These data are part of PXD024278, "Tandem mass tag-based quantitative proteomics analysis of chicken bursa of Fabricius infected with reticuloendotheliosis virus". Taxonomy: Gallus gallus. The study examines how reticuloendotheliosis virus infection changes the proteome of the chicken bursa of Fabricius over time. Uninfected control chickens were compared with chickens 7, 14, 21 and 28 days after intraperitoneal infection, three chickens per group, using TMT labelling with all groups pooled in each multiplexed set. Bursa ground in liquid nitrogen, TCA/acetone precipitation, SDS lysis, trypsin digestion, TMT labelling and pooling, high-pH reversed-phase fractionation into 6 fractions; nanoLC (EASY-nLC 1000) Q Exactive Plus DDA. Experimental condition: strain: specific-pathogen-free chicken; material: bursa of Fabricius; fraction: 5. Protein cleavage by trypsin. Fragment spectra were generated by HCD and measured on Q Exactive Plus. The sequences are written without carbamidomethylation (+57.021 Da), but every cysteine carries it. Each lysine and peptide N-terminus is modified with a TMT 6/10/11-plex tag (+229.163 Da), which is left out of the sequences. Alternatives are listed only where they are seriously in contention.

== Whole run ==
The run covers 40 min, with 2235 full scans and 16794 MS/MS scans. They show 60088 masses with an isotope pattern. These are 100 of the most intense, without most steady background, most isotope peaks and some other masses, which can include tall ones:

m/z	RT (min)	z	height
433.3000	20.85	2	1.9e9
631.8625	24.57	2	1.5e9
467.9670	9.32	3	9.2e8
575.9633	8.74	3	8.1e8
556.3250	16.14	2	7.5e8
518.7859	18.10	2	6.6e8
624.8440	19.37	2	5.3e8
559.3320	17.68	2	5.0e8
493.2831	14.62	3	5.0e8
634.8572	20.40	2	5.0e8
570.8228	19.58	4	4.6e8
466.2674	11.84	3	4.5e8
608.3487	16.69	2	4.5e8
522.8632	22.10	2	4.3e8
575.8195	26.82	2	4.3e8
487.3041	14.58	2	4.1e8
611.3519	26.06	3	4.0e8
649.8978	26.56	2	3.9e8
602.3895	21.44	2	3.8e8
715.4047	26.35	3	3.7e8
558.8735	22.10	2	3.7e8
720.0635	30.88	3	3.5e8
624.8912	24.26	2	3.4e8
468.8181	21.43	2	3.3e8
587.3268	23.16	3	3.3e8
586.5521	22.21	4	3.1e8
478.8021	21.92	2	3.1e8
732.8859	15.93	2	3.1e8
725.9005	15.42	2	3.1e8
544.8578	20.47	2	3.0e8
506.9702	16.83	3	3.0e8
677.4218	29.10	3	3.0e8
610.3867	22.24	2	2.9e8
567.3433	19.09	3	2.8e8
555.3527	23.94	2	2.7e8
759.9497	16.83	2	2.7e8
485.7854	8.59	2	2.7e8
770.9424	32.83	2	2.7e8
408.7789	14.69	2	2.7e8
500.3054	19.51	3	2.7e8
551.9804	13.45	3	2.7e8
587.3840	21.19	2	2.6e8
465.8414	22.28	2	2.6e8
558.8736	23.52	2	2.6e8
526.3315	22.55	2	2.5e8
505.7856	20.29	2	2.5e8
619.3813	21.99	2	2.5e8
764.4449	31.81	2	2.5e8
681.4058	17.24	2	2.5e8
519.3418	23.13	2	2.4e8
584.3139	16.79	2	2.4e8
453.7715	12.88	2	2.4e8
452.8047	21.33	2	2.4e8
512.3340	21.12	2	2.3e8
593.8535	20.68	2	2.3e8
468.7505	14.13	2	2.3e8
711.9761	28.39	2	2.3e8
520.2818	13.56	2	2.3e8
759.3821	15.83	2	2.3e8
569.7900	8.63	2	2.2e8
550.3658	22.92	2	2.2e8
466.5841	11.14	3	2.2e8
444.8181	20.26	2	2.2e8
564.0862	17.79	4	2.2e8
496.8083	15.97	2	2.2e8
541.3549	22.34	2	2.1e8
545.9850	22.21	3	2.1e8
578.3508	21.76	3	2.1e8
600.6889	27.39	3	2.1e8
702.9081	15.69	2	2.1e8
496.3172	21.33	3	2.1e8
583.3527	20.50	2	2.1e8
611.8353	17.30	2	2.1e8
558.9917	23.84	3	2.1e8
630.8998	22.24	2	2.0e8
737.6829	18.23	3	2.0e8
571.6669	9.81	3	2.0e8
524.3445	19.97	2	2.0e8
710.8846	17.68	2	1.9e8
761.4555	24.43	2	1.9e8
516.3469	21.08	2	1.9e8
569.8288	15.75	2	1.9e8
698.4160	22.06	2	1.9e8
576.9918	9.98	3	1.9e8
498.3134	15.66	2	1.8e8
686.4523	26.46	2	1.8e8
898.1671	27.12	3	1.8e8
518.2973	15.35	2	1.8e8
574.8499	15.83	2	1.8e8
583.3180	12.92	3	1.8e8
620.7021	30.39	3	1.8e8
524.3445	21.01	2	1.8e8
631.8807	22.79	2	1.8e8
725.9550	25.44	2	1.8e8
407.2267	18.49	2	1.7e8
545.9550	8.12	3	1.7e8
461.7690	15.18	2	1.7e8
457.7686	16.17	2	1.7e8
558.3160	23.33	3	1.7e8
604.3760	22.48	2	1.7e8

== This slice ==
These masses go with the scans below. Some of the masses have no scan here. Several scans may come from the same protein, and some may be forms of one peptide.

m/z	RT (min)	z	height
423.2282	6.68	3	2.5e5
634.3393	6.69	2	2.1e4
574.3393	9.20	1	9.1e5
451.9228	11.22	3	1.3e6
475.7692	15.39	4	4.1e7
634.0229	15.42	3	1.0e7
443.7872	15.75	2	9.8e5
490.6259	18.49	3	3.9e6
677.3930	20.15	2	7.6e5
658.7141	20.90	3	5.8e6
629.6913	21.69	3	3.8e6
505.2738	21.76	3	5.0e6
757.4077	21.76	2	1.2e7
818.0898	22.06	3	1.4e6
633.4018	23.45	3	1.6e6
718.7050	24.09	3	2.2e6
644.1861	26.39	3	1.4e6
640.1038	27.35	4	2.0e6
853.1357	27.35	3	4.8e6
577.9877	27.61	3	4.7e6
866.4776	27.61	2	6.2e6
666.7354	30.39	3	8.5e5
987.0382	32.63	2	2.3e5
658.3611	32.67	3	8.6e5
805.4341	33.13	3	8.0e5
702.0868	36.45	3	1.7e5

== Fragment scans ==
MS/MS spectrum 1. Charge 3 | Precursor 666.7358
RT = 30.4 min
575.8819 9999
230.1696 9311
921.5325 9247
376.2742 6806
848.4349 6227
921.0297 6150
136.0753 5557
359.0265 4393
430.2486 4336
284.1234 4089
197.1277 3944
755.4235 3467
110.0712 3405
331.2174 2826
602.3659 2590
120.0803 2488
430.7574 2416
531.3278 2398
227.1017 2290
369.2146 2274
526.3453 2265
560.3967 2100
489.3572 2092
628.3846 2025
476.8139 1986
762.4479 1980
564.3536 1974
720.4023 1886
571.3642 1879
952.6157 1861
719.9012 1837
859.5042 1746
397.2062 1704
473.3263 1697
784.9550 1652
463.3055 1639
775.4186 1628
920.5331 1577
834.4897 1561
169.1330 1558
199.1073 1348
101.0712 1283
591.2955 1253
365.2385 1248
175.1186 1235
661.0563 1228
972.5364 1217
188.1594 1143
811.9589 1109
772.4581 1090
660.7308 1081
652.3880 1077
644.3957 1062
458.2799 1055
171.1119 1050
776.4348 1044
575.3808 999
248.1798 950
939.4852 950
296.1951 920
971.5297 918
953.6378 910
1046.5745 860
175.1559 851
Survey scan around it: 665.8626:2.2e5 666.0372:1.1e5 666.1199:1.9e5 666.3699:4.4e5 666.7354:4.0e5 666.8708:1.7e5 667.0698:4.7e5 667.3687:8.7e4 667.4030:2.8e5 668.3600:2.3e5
Call: none found

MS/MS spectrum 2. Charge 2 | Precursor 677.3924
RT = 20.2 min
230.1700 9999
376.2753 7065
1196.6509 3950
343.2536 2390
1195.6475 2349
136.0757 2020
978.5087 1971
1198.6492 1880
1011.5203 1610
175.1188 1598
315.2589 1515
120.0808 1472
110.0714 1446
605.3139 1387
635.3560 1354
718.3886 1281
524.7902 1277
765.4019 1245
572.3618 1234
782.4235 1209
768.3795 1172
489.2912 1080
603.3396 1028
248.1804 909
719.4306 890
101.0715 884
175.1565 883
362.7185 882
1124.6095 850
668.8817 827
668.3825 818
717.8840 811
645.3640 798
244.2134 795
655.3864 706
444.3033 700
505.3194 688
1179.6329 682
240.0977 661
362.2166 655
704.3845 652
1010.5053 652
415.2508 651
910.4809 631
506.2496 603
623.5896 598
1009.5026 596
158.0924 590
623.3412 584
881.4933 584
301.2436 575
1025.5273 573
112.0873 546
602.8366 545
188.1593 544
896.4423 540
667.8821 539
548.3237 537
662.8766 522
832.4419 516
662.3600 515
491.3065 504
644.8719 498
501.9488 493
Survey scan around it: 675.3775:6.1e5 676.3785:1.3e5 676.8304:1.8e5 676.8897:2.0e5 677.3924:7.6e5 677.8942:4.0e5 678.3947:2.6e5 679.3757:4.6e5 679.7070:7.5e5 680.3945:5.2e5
Call: LTQFSGN[Deamidated]K - secure
From: 6-phosphogluconate dehydrogenase, decarboxylating (PGD, A0A8V0YZ27)
Peak assignments:
mz,ion
101.0715,Imm-Q
120.0808,Imm-F
230.1700,cleaved tag
315.2589,a1
343.2536,b1
376.2753,y1
444.3033,b2
491.3065,y2
548.3237,y3
572.3618,b3
635.3560,y4
668.3825,parent-H2O++
668.8817,parent-NH3++
719.4306,b4
765.4019,y5-NH3
782.4235,y5
910.4809,y6
978.5087,b7
1011.5203,y7

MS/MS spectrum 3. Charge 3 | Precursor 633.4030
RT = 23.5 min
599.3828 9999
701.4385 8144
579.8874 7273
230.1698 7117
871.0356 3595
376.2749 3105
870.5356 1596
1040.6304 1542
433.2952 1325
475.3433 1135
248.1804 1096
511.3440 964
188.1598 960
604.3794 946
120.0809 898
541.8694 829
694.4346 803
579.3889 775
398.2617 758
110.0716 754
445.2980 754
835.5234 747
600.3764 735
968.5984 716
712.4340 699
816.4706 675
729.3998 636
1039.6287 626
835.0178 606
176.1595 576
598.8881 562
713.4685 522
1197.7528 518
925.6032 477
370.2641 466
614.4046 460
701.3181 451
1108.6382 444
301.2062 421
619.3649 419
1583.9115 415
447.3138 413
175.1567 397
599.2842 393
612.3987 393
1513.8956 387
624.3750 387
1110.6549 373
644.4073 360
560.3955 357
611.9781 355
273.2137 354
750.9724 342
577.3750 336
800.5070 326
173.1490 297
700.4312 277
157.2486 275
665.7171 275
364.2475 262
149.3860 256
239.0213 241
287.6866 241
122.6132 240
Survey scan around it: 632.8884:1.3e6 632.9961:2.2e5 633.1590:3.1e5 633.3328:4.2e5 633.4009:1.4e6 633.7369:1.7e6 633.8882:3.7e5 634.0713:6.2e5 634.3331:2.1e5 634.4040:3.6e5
Call: PAITLKDPEVK - secure
From: NADH-cytochrome b5 reductase 3 (A4GALT, A0A8V0YHD4)
Peak assignments:
mz,ion
230.1698,cleaved tag
370.2641,a2
376.2749,y1
398.2617,b2
475.3433,y2
511.3440,b3
541.8694,b6++
599.3828,b7++
604.3794,y3
612.3987,b4
694.4346,y8++
701.4385,y4
712.4340,b9++
750.9724,y9++
816.4706,y5
1197.7528,b7

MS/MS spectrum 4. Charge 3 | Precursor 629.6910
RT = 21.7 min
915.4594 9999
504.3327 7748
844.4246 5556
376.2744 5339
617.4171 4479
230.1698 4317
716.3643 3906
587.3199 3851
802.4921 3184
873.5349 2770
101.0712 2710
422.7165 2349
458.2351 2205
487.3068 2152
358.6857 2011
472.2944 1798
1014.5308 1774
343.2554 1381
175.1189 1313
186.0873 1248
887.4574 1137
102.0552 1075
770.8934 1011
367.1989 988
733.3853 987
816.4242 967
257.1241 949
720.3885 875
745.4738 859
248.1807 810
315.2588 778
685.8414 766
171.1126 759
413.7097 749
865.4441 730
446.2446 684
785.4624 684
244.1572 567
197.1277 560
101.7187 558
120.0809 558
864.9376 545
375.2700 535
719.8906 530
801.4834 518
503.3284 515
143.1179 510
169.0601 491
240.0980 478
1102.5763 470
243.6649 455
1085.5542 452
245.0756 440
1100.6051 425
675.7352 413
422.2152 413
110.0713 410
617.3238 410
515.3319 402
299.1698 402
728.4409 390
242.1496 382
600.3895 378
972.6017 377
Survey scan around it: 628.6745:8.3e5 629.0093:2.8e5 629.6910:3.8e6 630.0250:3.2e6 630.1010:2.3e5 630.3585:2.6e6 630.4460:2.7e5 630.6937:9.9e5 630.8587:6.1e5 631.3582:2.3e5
Call: IEDEQAVAGQLQK - secure
From: Myosin-7 (MYO7L2, A0A8V0X3G2)
Peak assignments:
mz,ion
101.0712,Imm-Q
102.0552,Imm-E
143.1179,int AV-CO
171.1126,int AV
186.0873,int GQ
230.1698,cleaved tag
242.1496,int QL
244.1572,y2-NH3++
245.0756,int ED
257.1241,int AGQ
299.1698,int QAV
315.2588,a1
343.2554,b1
376.2744,y1
472.2944,b2
487.3068,y2-NH3
504.3327,y2
587.3199,b3
600.3895,y3-NH3
617.4171,y3
716.3643,b4
728.4409,y4-NH3
745.4738,y4
785.4624,y5-NH3
802.4921,y5
816.4242,a5
844.4246,b5
873.5349,y6
915.4594,b6
972.6017,y7
1014.5308,b7
1085.5542,b8

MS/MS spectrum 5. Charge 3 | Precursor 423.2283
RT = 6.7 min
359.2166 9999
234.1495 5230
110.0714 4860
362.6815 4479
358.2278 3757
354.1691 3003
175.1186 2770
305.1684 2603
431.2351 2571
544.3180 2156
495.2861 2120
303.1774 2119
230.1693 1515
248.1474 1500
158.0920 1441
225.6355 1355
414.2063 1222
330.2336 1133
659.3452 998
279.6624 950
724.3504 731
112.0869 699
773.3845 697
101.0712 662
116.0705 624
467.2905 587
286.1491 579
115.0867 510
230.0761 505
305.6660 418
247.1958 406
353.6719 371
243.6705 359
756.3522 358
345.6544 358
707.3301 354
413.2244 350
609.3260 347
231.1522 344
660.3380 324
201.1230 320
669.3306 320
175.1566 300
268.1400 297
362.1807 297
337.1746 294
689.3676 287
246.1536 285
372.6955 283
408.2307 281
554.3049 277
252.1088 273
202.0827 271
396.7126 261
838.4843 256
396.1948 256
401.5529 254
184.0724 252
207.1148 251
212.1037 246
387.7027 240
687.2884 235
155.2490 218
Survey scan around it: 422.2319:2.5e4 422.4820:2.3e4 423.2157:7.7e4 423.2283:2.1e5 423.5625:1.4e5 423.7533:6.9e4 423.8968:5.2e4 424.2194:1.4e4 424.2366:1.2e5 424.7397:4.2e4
Call: QHNDLQGAR - secure
From: Coiled-coil and C2 domain-containing protein 1B (A0A8V0XFM8)
Peak assignments:
mz,ion
101.0712,Imm-Q
110.0714,Imm-H
112.0869,Imm-R-NH3
158.0920,y1-NH3
175.1186,y1
202.0827,int ND-CO
230.0761,int ND
230.1693,cleaved tag
246.1536,y2
248.1474,b2++
252.1088,int HN
286.1491,y3-NH3
303.1774,y3
305.1684,b3++
330.2336,a1
353.6719,b4-H2O++
354.1691,b4-NH3++
358.2278,b1
362.6815,b4++
413.2244,y4-H2O
414.2063,y4-NH3
431.2351,y4
467.2905,a2
495.2861,b2
544.3180,y5
609.3260,b3
659.3452,y6
707.3301,b4-NH3
724.3504,b4
773.3845,y7

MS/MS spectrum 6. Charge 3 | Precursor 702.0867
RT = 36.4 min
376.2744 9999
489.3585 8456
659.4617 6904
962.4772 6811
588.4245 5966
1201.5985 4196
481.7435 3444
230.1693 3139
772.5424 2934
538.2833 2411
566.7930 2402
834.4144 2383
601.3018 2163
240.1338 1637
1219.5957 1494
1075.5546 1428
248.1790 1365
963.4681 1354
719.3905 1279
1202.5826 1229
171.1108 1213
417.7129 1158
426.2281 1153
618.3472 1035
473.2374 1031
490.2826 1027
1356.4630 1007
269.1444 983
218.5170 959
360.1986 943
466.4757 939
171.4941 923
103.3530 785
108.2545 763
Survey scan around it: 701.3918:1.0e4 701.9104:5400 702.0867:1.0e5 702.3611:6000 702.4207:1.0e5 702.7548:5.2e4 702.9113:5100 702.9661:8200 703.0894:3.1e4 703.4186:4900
Call: IM[Oxidation]QTDQLGSLLAVLK - secure
From: HEAT repeat-containing protein 6 (HEATR6, A0A8V1AKP8)
Peak assignments:
mz,ion
171.1108,int LG
230.1693,cleaved tag
376.2744,y1
489.3585,y2
490.2826,b2
588.4245,y3
618.3472,b3
659.4617,y4
719.3905,b4
772.5424,y5
834.4144,b5
962.4772,b6
1075.5546,b7
1201.5985,b9-H2O
1202.5826,b9-NH3
1219.5957,b9

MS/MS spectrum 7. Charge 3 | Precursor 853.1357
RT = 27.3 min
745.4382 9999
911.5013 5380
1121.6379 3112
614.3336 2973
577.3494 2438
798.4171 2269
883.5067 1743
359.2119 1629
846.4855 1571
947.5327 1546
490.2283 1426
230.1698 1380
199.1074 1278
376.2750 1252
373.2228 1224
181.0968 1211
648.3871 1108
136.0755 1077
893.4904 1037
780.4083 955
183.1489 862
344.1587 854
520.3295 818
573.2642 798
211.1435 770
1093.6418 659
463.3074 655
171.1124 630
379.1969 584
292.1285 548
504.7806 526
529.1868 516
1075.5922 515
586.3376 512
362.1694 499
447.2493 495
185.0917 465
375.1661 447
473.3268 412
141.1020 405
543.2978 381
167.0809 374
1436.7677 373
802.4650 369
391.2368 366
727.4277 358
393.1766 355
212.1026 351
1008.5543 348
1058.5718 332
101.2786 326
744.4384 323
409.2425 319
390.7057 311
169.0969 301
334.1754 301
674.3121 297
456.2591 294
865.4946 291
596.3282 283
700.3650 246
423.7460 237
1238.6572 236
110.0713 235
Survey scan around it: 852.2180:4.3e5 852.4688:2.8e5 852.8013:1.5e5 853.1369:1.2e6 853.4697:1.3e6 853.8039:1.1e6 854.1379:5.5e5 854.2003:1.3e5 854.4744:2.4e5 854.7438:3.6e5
Call: EPSAPSIPLPTYQTTPAGGSK - secure
From: Programmed cell death 6-interacting protein (PDCD6IP, Q5ZJ70)
Peak assignments:
mz,ion
136.0755,Imm-Y
141.1020,int AP-CO
167.0809,int PS-H2O
169.0969,int AP
171.1124,int PT-CO
181.0968,int PT-H2O
183.1489,int IP-CO
185.0917,int PS
199.1074,int PT
211.1435,int IP
230.1698,cleaved tag
292.1285,int YQ
344.1587,int PTY-H2O
359.2119,b1
362.1694,int PTY
373.2228,y6++
375.1661,int TYQ-H2O
376.2750,y1
393.1766,int TYQ
409.2425,int PLPT
423.7460,y7++
463.3074,y2
490.2283,int PTYQ
520.3295,y3
543.2978,b3
577.3494,y4
586.3376,a4
596.3282,b4-H2O
614.3336,b4
648.3871,y5
700.3650,int PLPTYQ
727.4277,y6-H2O
745.4382,y6
780.4083,b6-H2O
798.4171,b6
846.4855,y7
883.5067,a7
893.4904,b7-H2O
911.5013,b7
947.5327,y8
1008.5543,b8
1058.5718,y9-NH3
1075.5922,y9
1093.6418,a9
1121.6379,b9
1238.6572,y10
1436.7677,y12

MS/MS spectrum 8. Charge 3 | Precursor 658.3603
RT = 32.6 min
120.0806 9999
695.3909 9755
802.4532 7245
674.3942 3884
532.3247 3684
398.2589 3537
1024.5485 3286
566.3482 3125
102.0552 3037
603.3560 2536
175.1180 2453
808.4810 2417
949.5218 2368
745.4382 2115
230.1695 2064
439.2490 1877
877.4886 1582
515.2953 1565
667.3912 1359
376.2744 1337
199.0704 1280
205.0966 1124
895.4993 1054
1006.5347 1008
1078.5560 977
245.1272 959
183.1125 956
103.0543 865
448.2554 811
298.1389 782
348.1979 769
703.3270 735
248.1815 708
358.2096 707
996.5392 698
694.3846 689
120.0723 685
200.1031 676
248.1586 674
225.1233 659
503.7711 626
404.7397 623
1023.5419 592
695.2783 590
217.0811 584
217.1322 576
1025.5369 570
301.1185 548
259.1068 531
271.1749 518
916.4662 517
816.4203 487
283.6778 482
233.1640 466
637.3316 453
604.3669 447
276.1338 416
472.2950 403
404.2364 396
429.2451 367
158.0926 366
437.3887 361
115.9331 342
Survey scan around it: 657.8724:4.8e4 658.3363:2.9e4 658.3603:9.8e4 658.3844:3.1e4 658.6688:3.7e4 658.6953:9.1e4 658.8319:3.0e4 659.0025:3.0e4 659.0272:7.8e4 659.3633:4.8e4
Call: PAPAELSEFGAAAPFLR - secure
From: Myosin-7 (MYO7L2, A0A8V0X3G2)
Peak assignments:
mz,ion
102.0552,Imm-E
120.0806,Imm-F
158.0926,y1-NH3
175.1180,y1
199.0704,int SE-H2O
200.1031,int GAA
205.0966,int FG
217.0811,int SE
217.1322,int PF-CO
230.1695,cleaved tag
245.1272,int PF
271.1749,y2-NH3
276.1338,int FGA
298.1389,int PAE
358.2096,int PFL
398.2589,b2
429.2451,int APFL
515.2953,y4-NH3
532.3247,y4
566.3482,b4
603.3560,y5
667.3912,a5
674.3942,y6
695.3909,b5
745.4382,y7
802.4532,y8
808.4810,b6
877.4886,b7-H2O
895.4993,b7
949.5218,y9
1006.5347,b8-H2O
1024.5485,b8
1078.5560,y10

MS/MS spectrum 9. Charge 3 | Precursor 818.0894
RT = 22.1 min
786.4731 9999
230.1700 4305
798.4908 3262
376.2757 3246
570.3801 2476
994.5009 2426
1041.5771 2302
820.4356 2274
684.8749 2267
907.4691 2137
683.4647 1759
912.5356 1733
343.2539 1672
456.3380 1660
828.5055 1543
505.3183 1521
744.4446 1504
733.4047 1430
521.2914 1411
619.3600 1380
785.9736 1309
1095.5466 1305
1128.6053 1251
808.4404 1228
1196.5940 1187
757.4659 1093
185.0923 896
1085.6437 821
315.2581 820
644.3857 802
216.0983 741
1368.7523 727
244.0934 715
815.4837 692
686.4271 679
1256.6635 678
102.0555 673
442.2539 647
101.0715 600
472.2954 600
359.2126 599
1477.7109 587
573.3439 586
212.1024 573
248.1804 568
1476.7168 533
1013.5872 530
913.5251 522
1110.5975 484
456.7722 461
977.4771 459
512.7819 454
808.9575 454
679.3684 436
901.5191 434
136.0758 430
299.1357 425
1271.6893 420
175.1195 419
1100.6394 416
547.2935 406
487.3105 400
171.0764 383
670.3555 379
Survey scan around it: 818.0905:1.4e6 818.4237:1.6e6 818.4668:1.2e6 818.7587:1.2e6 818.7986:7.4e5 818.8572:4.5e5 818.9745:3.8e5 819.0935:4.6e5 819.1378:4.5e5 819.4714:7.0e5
Call: IINLDNESQTTSSSNNEK - secure
From: WD repeat-containing protein 48 (WDR48, Q5F3K4)
Peak assignments:
mz,ion
101.0715,Imm-Q
102.0555,Imm-E
216.0983,int SQ
230.1700,cleaved tag
244.0934,int NE
315.2581,a1
343.2539,b1
376.2757,y1
456.3380,b2
487.3105,y2-H2O
505.3183,y2
570.3801,b3
619.3600,y3
683.4647,b4
733.4047,y4
798.4908,b5
820.4356,y5
907.4691,y6
912.5356,b6
977.4771,y7-NH3
994.5009,y7
1013.5872,a7
1041.5771,b7
1095.5466,y8
1110.5975,b8-H2O
1128.6053,b8
1196.5940,y9
1256.6635,b9
Looks chimeric with: EITALAPSTM[Oxidation]K, 2+, precursor 818.47. Ions: b2 472.2954, b3 573.3439, b4 644.3857, b5 757.4659, y5 808.4404, b6 828.5055

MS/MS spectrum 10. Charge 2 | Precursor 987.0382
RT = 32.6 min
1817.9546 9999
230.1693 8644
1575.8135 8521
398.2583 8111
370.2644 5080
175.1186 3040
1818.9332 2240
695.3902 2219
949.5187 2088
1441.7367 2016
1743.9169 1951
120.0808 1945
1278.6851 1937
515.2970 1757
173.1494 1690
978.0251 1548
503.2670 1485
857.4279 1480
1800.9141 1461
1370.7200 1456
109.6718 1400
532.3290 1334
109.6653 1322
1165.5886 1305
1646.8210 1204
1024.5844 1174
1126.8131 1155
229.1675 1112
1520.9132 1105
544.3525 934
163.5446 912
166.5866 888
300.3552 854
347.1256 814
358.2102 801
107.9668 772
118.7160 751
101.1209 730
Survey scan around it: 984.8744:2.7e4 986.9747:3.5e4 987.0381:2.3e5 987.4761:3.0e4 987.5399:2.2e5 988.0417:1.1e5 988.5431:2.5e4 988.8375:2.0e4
Same neutral mass as scan 8, at another charge and at about the same time. Shared peaks include that scan's b2, b5, y1, y4 and y9.
Call: PAPAELSEFGAAAPFLR - secure
From: Myosin-7 (MYO7L2, A0A8V0X3G2)
Peak assignments:
mz,ion
120.0808,Imm-F
175.1186,y1
230.1693,cleaved tag
358.2102,int PFL
370.2644,a2
398.2583,b2
515.2970,y4-NH3
532.3290,y4
695.3902,b5
949.5187,y9
978.0251,parent-H2O++
1165.5886,y11
1278.6851,y12
1370.7200,b12
1441.7367,b13
1575.8135,y15
1646.8210,y16

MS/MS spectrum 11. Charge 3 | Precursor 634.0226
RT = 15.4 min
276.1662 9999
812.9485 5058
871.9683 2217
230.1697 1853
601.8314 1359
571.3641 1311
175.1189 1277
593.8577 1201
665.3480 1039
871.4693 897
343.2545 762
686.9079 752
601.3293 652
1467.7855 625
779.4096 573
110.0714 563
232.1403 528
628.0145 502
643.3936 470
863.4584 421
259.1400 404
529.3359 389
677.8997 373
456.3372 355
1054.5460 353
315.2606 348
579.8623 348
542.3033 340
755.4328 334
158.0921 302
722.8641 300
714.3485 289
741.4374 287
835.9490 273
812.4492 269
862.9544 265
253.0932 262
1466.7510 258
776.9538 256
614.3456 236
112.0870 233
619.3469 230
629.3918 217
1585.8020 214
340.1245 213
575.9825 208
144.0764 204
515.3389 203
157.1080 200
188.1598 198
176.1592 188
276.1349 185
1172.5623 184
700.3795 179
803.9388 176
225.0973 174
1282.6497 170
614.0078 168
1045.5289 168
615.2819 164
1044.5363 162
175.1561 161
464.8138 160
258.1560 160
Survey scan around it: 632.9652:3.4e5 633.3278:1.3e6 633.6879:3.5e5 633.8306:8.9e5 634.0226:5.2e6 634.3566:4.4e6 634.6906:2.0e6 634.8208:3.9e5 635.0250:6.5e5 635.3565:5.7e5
Call: LIDKEEVSHDTR - secure
From: NADH-cytochrome b5 reductase 3 (A4GALT, A0A8V0YHD4)
Peak assignments:
mz,ion
110.0714,Imm-H
112.0870,Imm-R-NH3
157.1080,y1-H2O
158.0921,y1-NH3
175.1189,y1
225.0973,int SH
230.1697,cleaved tag
253.0932,int HD
258.1560,y2-H2O
259.1400,y2-NH3
276.1662,y2
315.2606,a1
340.1245,int SHD
343.2545,b1
456.3372,b2
464.8138,b4++
529.3359,b5++
571.3641,b3
593.8577,b6++
615.2819,y5
628.0145,parent-H2O+++
643.3936,b7++
665.3480,y9++
677.8997,b8-H2O++
686.9079,b8++
714.3485,y6
722.8641,y10++
755.4328,b9++
779.4096,y11++
803.9388,b10-H2O++
812.9485,b10++

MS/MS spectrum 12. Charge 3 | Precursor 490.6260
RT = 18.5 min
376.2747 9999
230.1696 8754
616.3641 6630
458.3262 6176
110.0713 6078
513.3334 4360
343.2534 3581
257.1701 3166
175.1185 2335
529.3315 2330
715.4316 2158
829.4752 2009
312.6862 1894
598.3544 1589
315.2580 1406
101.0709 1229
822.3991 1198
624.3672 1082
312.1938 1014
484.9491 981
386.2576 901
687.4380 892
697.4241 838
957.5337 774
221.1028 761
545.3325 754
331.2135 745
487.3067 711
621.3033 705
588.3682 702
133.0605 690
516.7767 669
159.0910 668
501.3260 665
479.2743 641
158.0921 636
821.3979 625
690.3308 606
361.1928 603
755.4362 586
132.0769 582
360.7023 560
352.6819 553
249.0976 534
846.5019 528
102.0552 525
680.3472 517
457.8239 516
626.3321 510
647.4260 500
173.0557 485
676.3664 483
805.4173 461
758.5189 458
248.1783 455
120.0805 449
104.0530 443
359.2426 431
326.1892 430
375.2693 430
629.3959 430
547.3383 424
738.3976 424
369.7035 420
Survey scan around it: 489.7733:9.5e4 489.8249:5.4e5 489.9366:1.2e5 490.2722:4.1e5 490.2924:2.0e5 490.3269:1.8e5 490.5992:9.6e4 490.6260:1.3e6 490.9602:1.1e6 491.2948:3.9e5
Call: IWSVNQHK - secure
From: WD repeat-containing protein 48 (WDR48, Q5F3K4)
Peak assignments:
mz,ion
101.0709,Imm-Q
110.0713,Imm-H
159.0910,Imm-W
230.1696,cleaved tag
257.1701,y2++
312.6862,y3-NH3++
315.2580,a1
343.2534,b1
369.7035,y4-NH3++
376.2747,y1
484.9491,parent-NH3+++
513.3334,y2
529.3315,b2
588.3682,a3
598.3544,b3-H2O
616.3641,b3
624.3672,y3-NH3
687.4380,a4
697.4241,b4-H2O
715.4316,b4
755.4362,y4
829.4752,b5
957.5337,b6

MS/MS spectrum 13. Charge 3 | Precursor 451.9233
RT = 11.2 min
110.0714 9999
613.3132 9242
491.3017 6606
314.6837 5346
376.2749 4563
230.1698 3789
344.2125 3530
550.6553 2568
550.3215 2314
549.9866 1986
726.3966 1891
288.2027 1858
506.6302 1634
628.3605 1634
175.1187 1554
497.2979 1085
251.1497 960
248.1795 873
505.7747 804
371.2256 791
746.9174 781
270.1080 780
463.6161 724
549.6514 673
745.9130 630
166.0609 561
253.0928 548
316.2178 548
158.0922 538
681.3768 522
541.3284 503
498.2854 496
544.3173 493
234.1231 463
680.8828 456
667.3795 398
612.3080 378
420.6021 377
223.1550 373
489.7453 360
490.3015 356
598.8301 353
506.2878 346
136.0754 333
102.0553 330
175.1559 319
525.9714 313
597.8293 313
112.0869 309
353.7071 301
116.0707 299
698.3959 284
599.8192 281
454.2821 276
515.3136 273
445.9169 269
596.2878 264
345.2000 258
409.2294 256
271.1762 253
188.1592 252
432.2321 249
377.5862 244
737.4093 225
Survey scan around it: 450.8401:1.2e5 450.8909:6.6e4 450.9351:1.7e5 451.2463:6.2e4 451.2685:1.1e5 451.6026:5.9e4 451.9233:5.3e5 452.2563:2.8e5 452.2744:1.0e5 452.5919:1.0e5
Call: NPGDLHDK - secure
From: Elongin-A (TCEB3, Q5ZID8)
Peak assignments:
mz,ion
110.0714,Imm-H
223.1550,int LH-CO
230.1698,cleaved tag
251.1497,int LH
253.0928,int HD
270.1080,int PGD
314.6837,y3++
316.2178,a1
344.2125,b1
371.2256,y4++
376.2749,y1
432.2321,b6++
445.9169,parent-H2O+++
489.7453,b7++
491.3017,y2
498.2854,b3
505.7747,y7++
596.2878,b4-NH3
613.3132,b4
628.3605,y3
726.3966,b5

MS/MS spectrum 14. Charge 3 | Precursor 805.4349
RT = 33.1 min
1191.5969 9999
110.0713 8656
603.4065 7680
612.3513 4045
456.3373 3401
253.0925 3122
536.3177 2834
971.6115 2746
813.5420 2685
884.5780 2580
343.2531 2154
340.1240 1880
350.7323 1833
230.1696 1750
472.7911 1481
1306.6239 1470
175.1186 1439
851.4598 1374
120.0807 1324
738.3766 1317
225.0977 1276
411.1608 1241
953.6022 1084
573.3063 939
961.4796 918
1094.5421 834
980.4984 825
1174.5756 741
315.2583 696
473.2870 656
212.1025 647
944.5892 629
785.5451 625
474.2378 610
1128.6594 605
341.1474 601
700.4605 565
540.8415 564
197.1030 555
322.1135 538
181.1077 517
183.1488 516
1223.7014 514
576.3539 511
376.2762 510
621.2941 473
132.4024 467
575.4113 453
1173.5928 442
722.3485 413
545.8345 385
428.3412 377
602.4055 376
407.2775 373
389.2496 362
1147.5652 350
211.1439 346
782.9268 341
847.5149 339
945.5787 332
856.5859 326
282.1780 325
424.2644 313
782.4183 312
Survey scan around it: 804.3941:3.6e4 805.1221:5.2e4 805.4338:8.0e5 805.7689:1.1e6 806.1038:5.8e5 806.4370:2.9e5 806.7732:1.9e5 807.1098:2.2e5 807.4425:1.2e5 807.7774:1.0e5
Call: LIFPIASHDPNELSDFTLR - secure
From: SH3 domain binding protein 4 (SH3BP4, A0A8V0Y7P7)
Peak assignments:
mz,ion
110.0713,Imm-H
120.0807,Imm-F
175.1186,y1
183.1488,int PI-CO
197.1030,int SH-CO
211.1439,int PI
212.1025,int PN
225.0977,int SH
230.1696,cleaved tag
253.0925,int HD
282.1780,int PIA
315.2583,a1
322.1135,int SHD-H2O
340.1240,int SHD
341.1474,int PNE
343.2531,b1
389.2496,y3
411.1608,int ASHD
428.3412,a2
456.3373,b2
536.3177,y4
545.8345,b8-H2O++
575.4113,a3
603.4065,b3
612.3513,b9++
621.2941,int PIASHD
700.4605,b4
722.3485,y12++
738.3766,y6
782.4183,b12++
782.9268,b12++ iso1
785.5451,a5
813.5420,b5
851.4598,y7
856.5859,a6
884.5780,b6
953.6022,b7-H2O
971.6115,b7
980.4984,y8
1094.5421,y9
1173.5928,y10-H2O
1174.5756,y10-NH3
1191.5969,y10
1223.7014,b9
1306.6239,y11

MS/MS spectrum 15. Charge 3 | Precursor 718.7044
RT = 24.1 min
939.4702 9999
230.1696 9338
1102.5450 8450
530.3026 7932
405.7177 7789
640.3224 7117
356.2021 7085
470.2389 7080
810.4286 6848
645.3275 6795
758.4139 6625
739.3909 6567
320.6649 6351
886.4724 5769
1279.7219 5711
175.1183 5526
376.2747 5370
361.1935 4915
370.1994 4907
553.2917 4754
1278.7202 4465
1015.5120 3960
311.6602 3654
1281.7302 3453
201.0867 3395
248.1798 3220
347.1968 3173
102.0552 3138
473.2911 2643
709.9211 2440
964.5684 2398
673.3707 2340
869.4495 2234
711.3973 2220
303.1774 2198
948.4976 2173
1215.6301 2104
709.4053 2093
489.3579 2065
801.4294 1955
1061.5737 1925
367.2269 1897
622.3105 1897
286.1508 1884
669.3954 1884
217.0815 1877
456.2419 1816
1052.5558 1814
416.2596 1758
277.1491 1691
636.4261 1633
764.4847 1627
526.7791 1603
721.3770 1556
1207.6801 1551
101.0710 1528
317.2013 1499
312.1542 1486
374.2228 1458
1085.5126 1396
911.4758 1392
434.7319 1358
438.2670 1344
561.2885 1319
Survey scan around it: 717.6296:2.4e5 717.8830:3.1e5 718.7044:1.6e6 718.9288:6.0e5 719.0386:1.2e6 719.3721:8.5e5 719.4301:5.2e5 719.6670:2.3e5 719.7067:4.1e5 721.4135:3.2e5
Call: HADSVAELSEQLDNLQR - favoured; alternatively HADSVAELSEQIDNLQR - outside chance
The I/L forms fit the peaks equally well.
From: Myosin-7 (MYO7L2, A0A8V0X3G2)
Peak assignments (best match):
mz,ion
101.0710,Imm-Q
102.0552,Imm-E
175.1183,y1
201.0867,int AE
217.0815,int SE
230.1696,cleaved tag
277.1491,b3++
286.1508,y2-NH3
303.1774,y2
311.6602,b4-H2O++
320.6649,b4++
361.1935,b5-H2O++
367.2269,b1
370.1994,b5++
405.7177,b6++
416.2596,y3
434.7319,y7-H2O++
438.2670,b2
456.2419,int LDNL
470.2389,b7++
526.7791,b8++
530.3026,y4
553.2917,b3
561.2885,b9-H2O++
622.3105,b4-H2O
640.3224,b4
645.3275,y5
711.3973,a5
721.3770,b5-H2O
739.3909,b5
758.4139,y6
810.4286,b6
869.4495,y7-NH3
886.4724,y7
911.4758,a7
939.4702,b7
1015.5120,y8
1052.5558,b8
1085.5126,y9-NH3
1102.5450,y9
1215.6301,y10
Looks chimeric with: SGVAEQFLK, 2+, precursor 718.93. Ions: b2 374.2228, y1 376.2747, b3 473.2911, y2 489.3579, y3 636.4261, b5 673.3707, y4 764.4847, b6 801.4294, b7 948.4976, y6 964.5684, b8 1061.5737

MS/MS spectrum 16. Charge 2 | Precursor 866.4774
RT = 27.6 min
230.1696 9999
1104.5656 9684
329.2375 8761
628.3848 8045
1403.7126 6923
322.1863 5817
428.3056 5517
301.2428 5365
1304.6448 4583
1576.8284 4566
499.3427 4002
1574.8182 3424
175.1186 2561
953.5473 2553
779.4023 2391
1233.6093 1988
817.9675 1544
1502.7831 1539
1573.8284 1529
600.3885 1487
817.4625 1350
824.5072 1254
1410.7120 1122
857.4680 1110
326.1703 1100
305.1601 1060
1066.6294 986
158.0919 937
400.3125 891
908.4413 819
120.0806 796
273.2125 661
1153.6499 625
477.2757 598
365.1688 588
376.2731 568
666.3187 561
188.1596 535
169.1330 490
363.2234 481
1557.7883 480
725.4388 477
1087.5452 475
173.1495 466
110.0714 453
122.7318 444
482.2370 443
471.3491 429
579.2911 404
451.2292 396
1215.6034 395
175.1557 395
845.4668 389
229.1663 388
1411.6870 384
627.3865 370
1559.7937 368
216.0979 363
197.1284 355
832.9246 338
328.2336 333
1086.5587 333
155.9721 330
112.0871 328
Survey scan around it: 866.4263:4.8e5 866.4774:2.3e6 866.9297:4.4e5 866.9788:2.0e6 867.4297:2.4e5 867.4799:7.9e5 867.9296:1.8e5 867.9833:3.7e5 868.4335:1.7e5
Call: VVAEPVELSQEFR - secure
From: NADH dehydrogenase [ubiquinone] iron-sulfur protein 3, mitochondrial (NDUFS3, A0A8V1A222)
Peak assignments:
mz,ion
112.0871,Imm-R-NH3
120.0806,Imm-F
158.0919,y1-NH3
169.1330,int PV-CO
175.1186,y1
197.1284,int PV
216.0979,int SQ
230.1696,cleaved tag
301.2428,a1
305.1601,y2-NH3
322.1863,y2
326.1703,int EPV
329.2375,b1
400.3125,a2
428.3056,b2
451.2292,y3
471.3491,a3
499.3427,b3
579.2911,y4
600.3885,a4
628.3848,b4
666.3187,y5
725.4388,b5
779.4023,y6
824.5072,b6
857.4680,parent-H2O++
908.4413,y7
953.5473,b7
1066.6294,b8
1086.5587,y9-H2O
1087.5452,y9-NH3
1104.5656,y9
1215.6034,y10-H2O
1233.6093,y10
1304.6448,y11
1403.7126,y12

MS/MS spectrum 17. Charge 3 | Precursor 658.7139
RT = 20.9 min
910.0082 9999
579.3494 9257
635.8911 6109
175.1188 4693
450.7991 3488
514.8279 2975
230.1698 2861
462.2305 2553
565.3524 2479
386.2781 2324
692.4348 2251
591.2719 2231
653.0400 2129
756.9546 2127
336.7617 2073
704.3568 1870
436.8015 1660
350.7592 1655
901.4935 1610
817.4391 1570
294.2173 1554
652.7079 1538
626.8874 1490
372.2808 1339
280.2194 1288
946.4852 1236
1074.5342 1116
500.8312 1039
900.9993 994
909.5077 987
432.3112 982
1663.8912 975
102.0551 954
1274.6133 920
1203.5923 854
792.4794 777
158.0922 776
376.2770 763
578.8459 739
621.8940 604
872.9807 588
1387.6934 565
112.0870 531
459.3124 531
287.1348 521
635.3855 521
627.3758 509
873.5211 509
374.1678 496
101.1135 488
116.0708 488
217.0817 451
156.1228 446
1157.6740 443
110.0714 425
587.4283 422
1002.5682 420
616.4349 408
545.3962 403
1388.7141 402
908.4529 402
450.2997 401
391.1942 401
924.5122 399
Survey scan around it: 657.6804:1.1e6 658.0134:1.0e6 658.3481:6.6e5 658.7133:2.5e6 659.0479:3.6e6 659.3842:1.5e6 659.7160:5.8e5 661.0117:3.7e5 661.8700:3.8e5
Call: KLAEQELIEASER - secure
From: Myosin-7 (MYO7L2, A0A8V0X3G2)
Peak assignments:
mz,ion
102.0551,Imm-E
112.0870,Imm-R-NH3
158.0922,y1-NH3
175.1188,y1
217.0817,int SE
230.1698,cleaved tag
287.1348,y2-NH3
294.2173,b1++
350.7592,b2++
374.1678,y3-NH3
386.2781,b3++
391.1942,y3
450.7991,b4++
462.2305,y4
514.8279,b5++
579.3494,b6++
587.4283,b1
591.2719,y5
626.8874,b7-H2O++
627.3758,b7-NH3++
635.8911,b7++
652.7079,parent-H2O+++
653.0400,parent-NH3+++
692.4348,b8++
704.3568,y6
756.9546,b9++
792.4794,b10++
817.4391,y7
946.4852,y8
1074.5342,y9
1203.5923,y10
1274.6133,y11
1387.6934,y12

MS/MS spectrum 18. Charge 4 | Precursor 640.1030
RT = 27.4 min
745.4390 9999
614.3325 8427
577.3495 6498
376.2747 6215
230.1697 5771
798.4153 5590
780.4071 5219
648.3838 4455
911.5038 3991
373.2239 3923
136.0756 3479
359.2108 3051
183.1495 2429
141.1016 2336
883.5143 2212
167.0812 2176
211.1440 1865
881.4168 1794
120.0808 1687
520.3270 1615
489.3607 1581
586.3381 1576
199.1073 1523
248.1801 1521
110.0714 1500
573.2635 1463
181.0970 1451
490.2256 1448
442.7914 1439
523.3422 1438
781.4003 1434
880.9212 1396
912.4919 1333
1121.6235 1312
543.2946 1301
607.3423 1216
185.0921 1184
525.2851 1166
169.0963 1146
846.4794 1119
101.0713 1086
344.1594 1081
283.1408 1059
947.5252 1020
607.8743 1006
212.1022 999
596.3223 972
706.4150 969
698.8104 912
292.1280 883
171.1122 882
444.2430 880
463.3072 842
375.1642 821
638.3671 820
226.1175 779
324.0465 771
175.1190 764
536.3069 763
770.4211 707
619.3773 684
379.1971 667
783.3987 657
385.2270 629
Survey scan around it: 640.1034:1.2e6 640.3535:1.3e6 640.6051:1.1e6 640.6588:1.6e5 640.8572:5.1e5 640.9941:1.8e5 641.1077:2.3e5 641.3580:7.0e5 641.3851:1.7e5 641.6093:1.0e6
Same neutral mass as scan 7, at another charge and at about the same time. The peaks in common include scan 7's y2, y3, y4, y5, y6, y6++, y7 and y8.
Call: EPSAPSIPLPTYQTTPAGGSK - secure
From: Programmed cell death 6-interacting protein (PDCD6IP, Q5ZJ70)
Peak assignments:
mz,ion
101.0713,Imm-Q
136.0756,Imm-Y
141.1016,int AP-CO
167.0812,int PS-H2O
169.0963,int AP
171.1122,int PT-CO
181.0970,int PT-H2O
183.1495,int IP-CO
185.0921,int PS
199.1073,int PT
211.1440,int IP
226.1175,int PAG
230.1697,cleaved tag
283.1408,int PAGG
292.1280,int YQ
359.2108,b1
373.2239,y6++
376.2747,y1
463.3072,y2
490.2256,int PTYQ
520.3270,y3
525.2851,b3-H2O
543.2946,b3
577.3495,y4
586.3381,a4
596.3223,b4-H2O
614.3325,b4
648.3838,y5
745.4390,y6
770.4211,a6
780.4071,b6-H2O
798.4153,b6
846.4794,y7
911.5038,b7
947.5252,y8
1121.6235,b9

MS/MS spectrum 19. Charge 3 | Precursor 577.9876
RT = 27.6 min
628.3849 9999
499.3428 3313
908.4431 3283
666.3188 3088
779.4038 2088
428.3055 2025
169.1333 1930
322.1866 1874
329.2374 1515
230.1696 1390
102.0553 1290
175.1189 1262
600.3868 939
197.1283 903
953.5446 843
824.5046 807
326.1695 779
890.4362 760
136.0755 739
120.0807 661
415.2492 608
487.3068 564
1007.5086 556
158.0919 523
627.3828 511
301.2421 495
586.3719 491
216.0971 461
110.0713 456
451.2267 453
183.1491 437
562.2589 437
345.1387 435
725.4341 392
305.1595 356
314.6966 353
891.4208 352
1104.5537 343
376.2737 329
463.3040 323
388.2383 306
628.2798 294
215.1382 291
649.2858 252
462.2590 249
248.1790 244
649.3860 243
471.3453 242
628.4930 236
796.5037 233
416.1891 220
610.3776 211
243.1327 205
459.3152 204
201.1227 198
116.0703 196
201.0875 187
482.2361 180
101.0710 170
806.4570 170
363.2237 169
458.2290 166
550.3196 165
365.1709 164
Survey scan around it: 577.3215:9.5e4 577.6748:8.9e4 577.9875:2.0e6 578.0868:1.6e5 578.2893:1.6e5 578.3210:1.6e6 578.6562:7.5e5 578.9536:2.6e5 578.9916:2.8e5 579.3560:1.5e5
The same neutral mass as scan 16, in a different charge state and at about the same time. Shared peaks include that scan's b6, b7, y1, y2, y3, y5, y6 and y7.
Call: VVAEPVELSQEFR - secure
From: NADH dehydrogenase [ubiquinone] iron-sulfur protein 3, mitochondrial (NDUFS3, A0A8V1A222)
Peak assignments:
mz,ion
101.0710,Imm-Q
102.0553,Imm-E
120.0807,Imm-F
158.0919,y1-NH3
169.1333,int PV-CO
175.1189,y1
197.1283,int PV
201.0875,int AE
201.1227,int LS
215.1382,int EL-CO
216.0971,int SQ
230.1696,cleaved tag
243.1327,int EL
301.2421,a1
305.1595,y2-NH3
322.1866,y2
326.1695,int EPV
329.2374,b1
345.1387,int SQE
428.3055,b2
451.2267,y3
471.3453,a3
499.3428,b3
562.2589,y4-NH3
600.3868,a4
610.3776,b4-H2O
628.3849,b4
649.2858,y5-NH3
666.3188,y5
725.4341,b5
779.4038,y6
824.5046,b6
890.4362,y7-H2O
891.4208,y7-NH3
908.4431,y7
953.5446,b7
1007.5086,y8

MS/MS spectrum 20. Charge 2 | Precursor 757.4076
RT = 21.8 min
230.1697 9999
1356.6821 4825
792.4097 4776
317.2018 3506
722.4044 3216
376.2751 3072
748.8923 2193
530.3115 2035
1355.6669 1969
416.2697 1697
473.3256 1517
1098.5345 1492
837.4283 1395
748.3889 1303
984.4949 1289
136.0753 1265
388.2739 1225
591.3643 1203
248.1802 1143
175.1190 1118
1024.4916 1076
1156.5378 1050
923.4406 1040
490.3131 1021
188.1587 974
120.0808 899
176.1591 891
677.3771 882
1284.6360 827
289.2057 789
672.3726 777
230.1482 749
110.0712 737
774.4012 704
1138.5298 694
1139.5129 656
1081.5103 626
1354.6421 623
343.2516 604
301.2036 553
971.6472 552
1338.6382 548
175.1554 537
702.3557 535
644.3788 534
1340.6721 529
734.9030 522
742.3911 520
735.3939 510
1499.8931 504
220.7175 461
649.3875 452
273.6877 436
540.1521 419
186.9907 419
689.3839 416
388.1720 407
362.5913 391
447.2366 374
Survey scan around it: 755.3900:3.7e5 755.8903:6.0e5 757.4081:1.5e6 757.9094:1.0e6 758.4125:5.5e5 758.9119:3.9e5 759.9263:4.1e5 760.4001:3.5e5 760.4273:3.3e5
Call: SVNFDMTNK - secure
From: Programmed cell death 6-interacting protein (PDCD6IP, Q5ZJ70)
Peak assignments:
mz,ion
120.0808,Imm-F
230.1697,cleaved tag
289.2057,a1
317.2018,b1
376.2751,y1
388.2739,a2
416.2697,b2
490.3131,y2
530.3115,b3
591.3643,y3
649.3875,a4
677.3771,b4
722.4044,y4
748.3889,parent-H2O++
748.8923,parent-NH3++
774.4012,b5-H2O
792.4097,b5
837.4283,y5
923.4406,b6
984.4949,y6
1024.4916,b7
1081.5103,y7-NH3
1098.5345,y7
1138.5298,b8

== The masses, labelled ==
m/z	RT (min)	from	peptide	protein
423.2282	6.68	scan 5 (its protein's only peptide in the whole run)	QHNDLQGAR	Coiled-coil and C2 domain-containing protein 1B (A0A8V0XFM8) (rests on one peptide)
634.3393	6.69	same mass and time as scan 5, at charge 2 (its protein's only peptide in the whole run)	QHNDLQGAR	Coiled-coil and C2 domain-containing protein 1B (A0A8V0XFM8) (rests on one peptide)
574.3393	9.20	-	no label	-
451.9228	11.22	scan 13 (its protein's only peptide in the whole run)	NPGDLHDK	TCEB3 (rests on one peptide)
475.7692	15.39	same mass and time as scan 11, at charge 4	LIDKEEVSHDTR	A4GALT
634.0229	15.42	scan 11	LIDKEEVSHDTR	A4GALT
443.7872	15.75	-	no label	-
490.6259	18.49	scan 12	IWSVNQHK	WDR48
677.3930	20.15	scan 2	LTQFSGN[Deamidated]K	PGD
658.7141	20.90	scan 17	KLAEQELIEASER	MYO7L2
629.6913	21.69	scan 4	IEDEQAVAGQLQK	MYO7L2
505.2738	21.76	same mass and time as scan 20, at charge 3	SVNFDMTNK	PDCD6IP
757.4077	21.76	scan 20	SVNFDMTNK	PDCD6IP
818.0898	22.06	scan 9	IINLDNESQTTSSSNNEK	WDR48
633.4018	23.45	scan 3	PAITLKDPEVK	A4GALT
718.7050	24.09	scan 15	HADSVAELSEQLDNLQR (I or L uncertain)	MYO7L2
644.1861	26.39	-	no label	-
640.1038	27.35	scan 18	EPSAPSIPLPTYQTTPAGGSK	PDCD6IP
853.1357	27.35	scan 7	EPSAPSIPLPTYQTTPAGGSK	PDCD6IP
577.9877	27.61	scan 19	VVAEPVELSQEFR	NDUFS3
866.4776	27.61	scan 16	VVAEPVELSQEFR	NDUFS3
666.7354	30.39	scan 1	no label	-
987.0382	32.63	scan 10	PAPAELSEFGAAAPFLR	MYO7L2
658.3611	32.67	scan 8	PAPAELSEFGAAAPFLR	MYO7L2
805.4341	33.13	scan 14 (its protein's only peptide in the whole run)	LIFPIASHDPNELSDFTLR	SH3BP4 (rests on one peptide)
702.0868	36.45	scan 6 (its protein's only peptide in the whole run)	IM[Oxidation]QTDQLGSLLAVLK	HEATR6 (rests on one peptide)

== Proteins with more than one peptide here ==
- Scans 3 and 11: 2 peptides of NADH-cytochrome b5 reductase 3 (A4GALT, A0A8V0YHD4). These scans cover residues 138-148 and 153-164 of its 407 residues.
- Scans 4, 8, 10, 15 and 17: 4 peptides of Myosin-7 (MYO7L2, A0A8V0X3G2). These scans cover residues 2-18, 1096-1108, 1198-1214 and 1739-1751 of its 1972 residues.
- Scans 7, 18 and 20: 2 peptides of Programmed cell death 6-interacting protein (PDCD6IP, Q5ZJ70). These scans cover residues 579-587 and 720-740 of its 882 residues.
- Scans 9 and 12: 2 peptides of WD repeat-containing protein 48 (WDR48, Q5F3K4). These scans cover residues 56-63 and 605-622 of its 678 residues.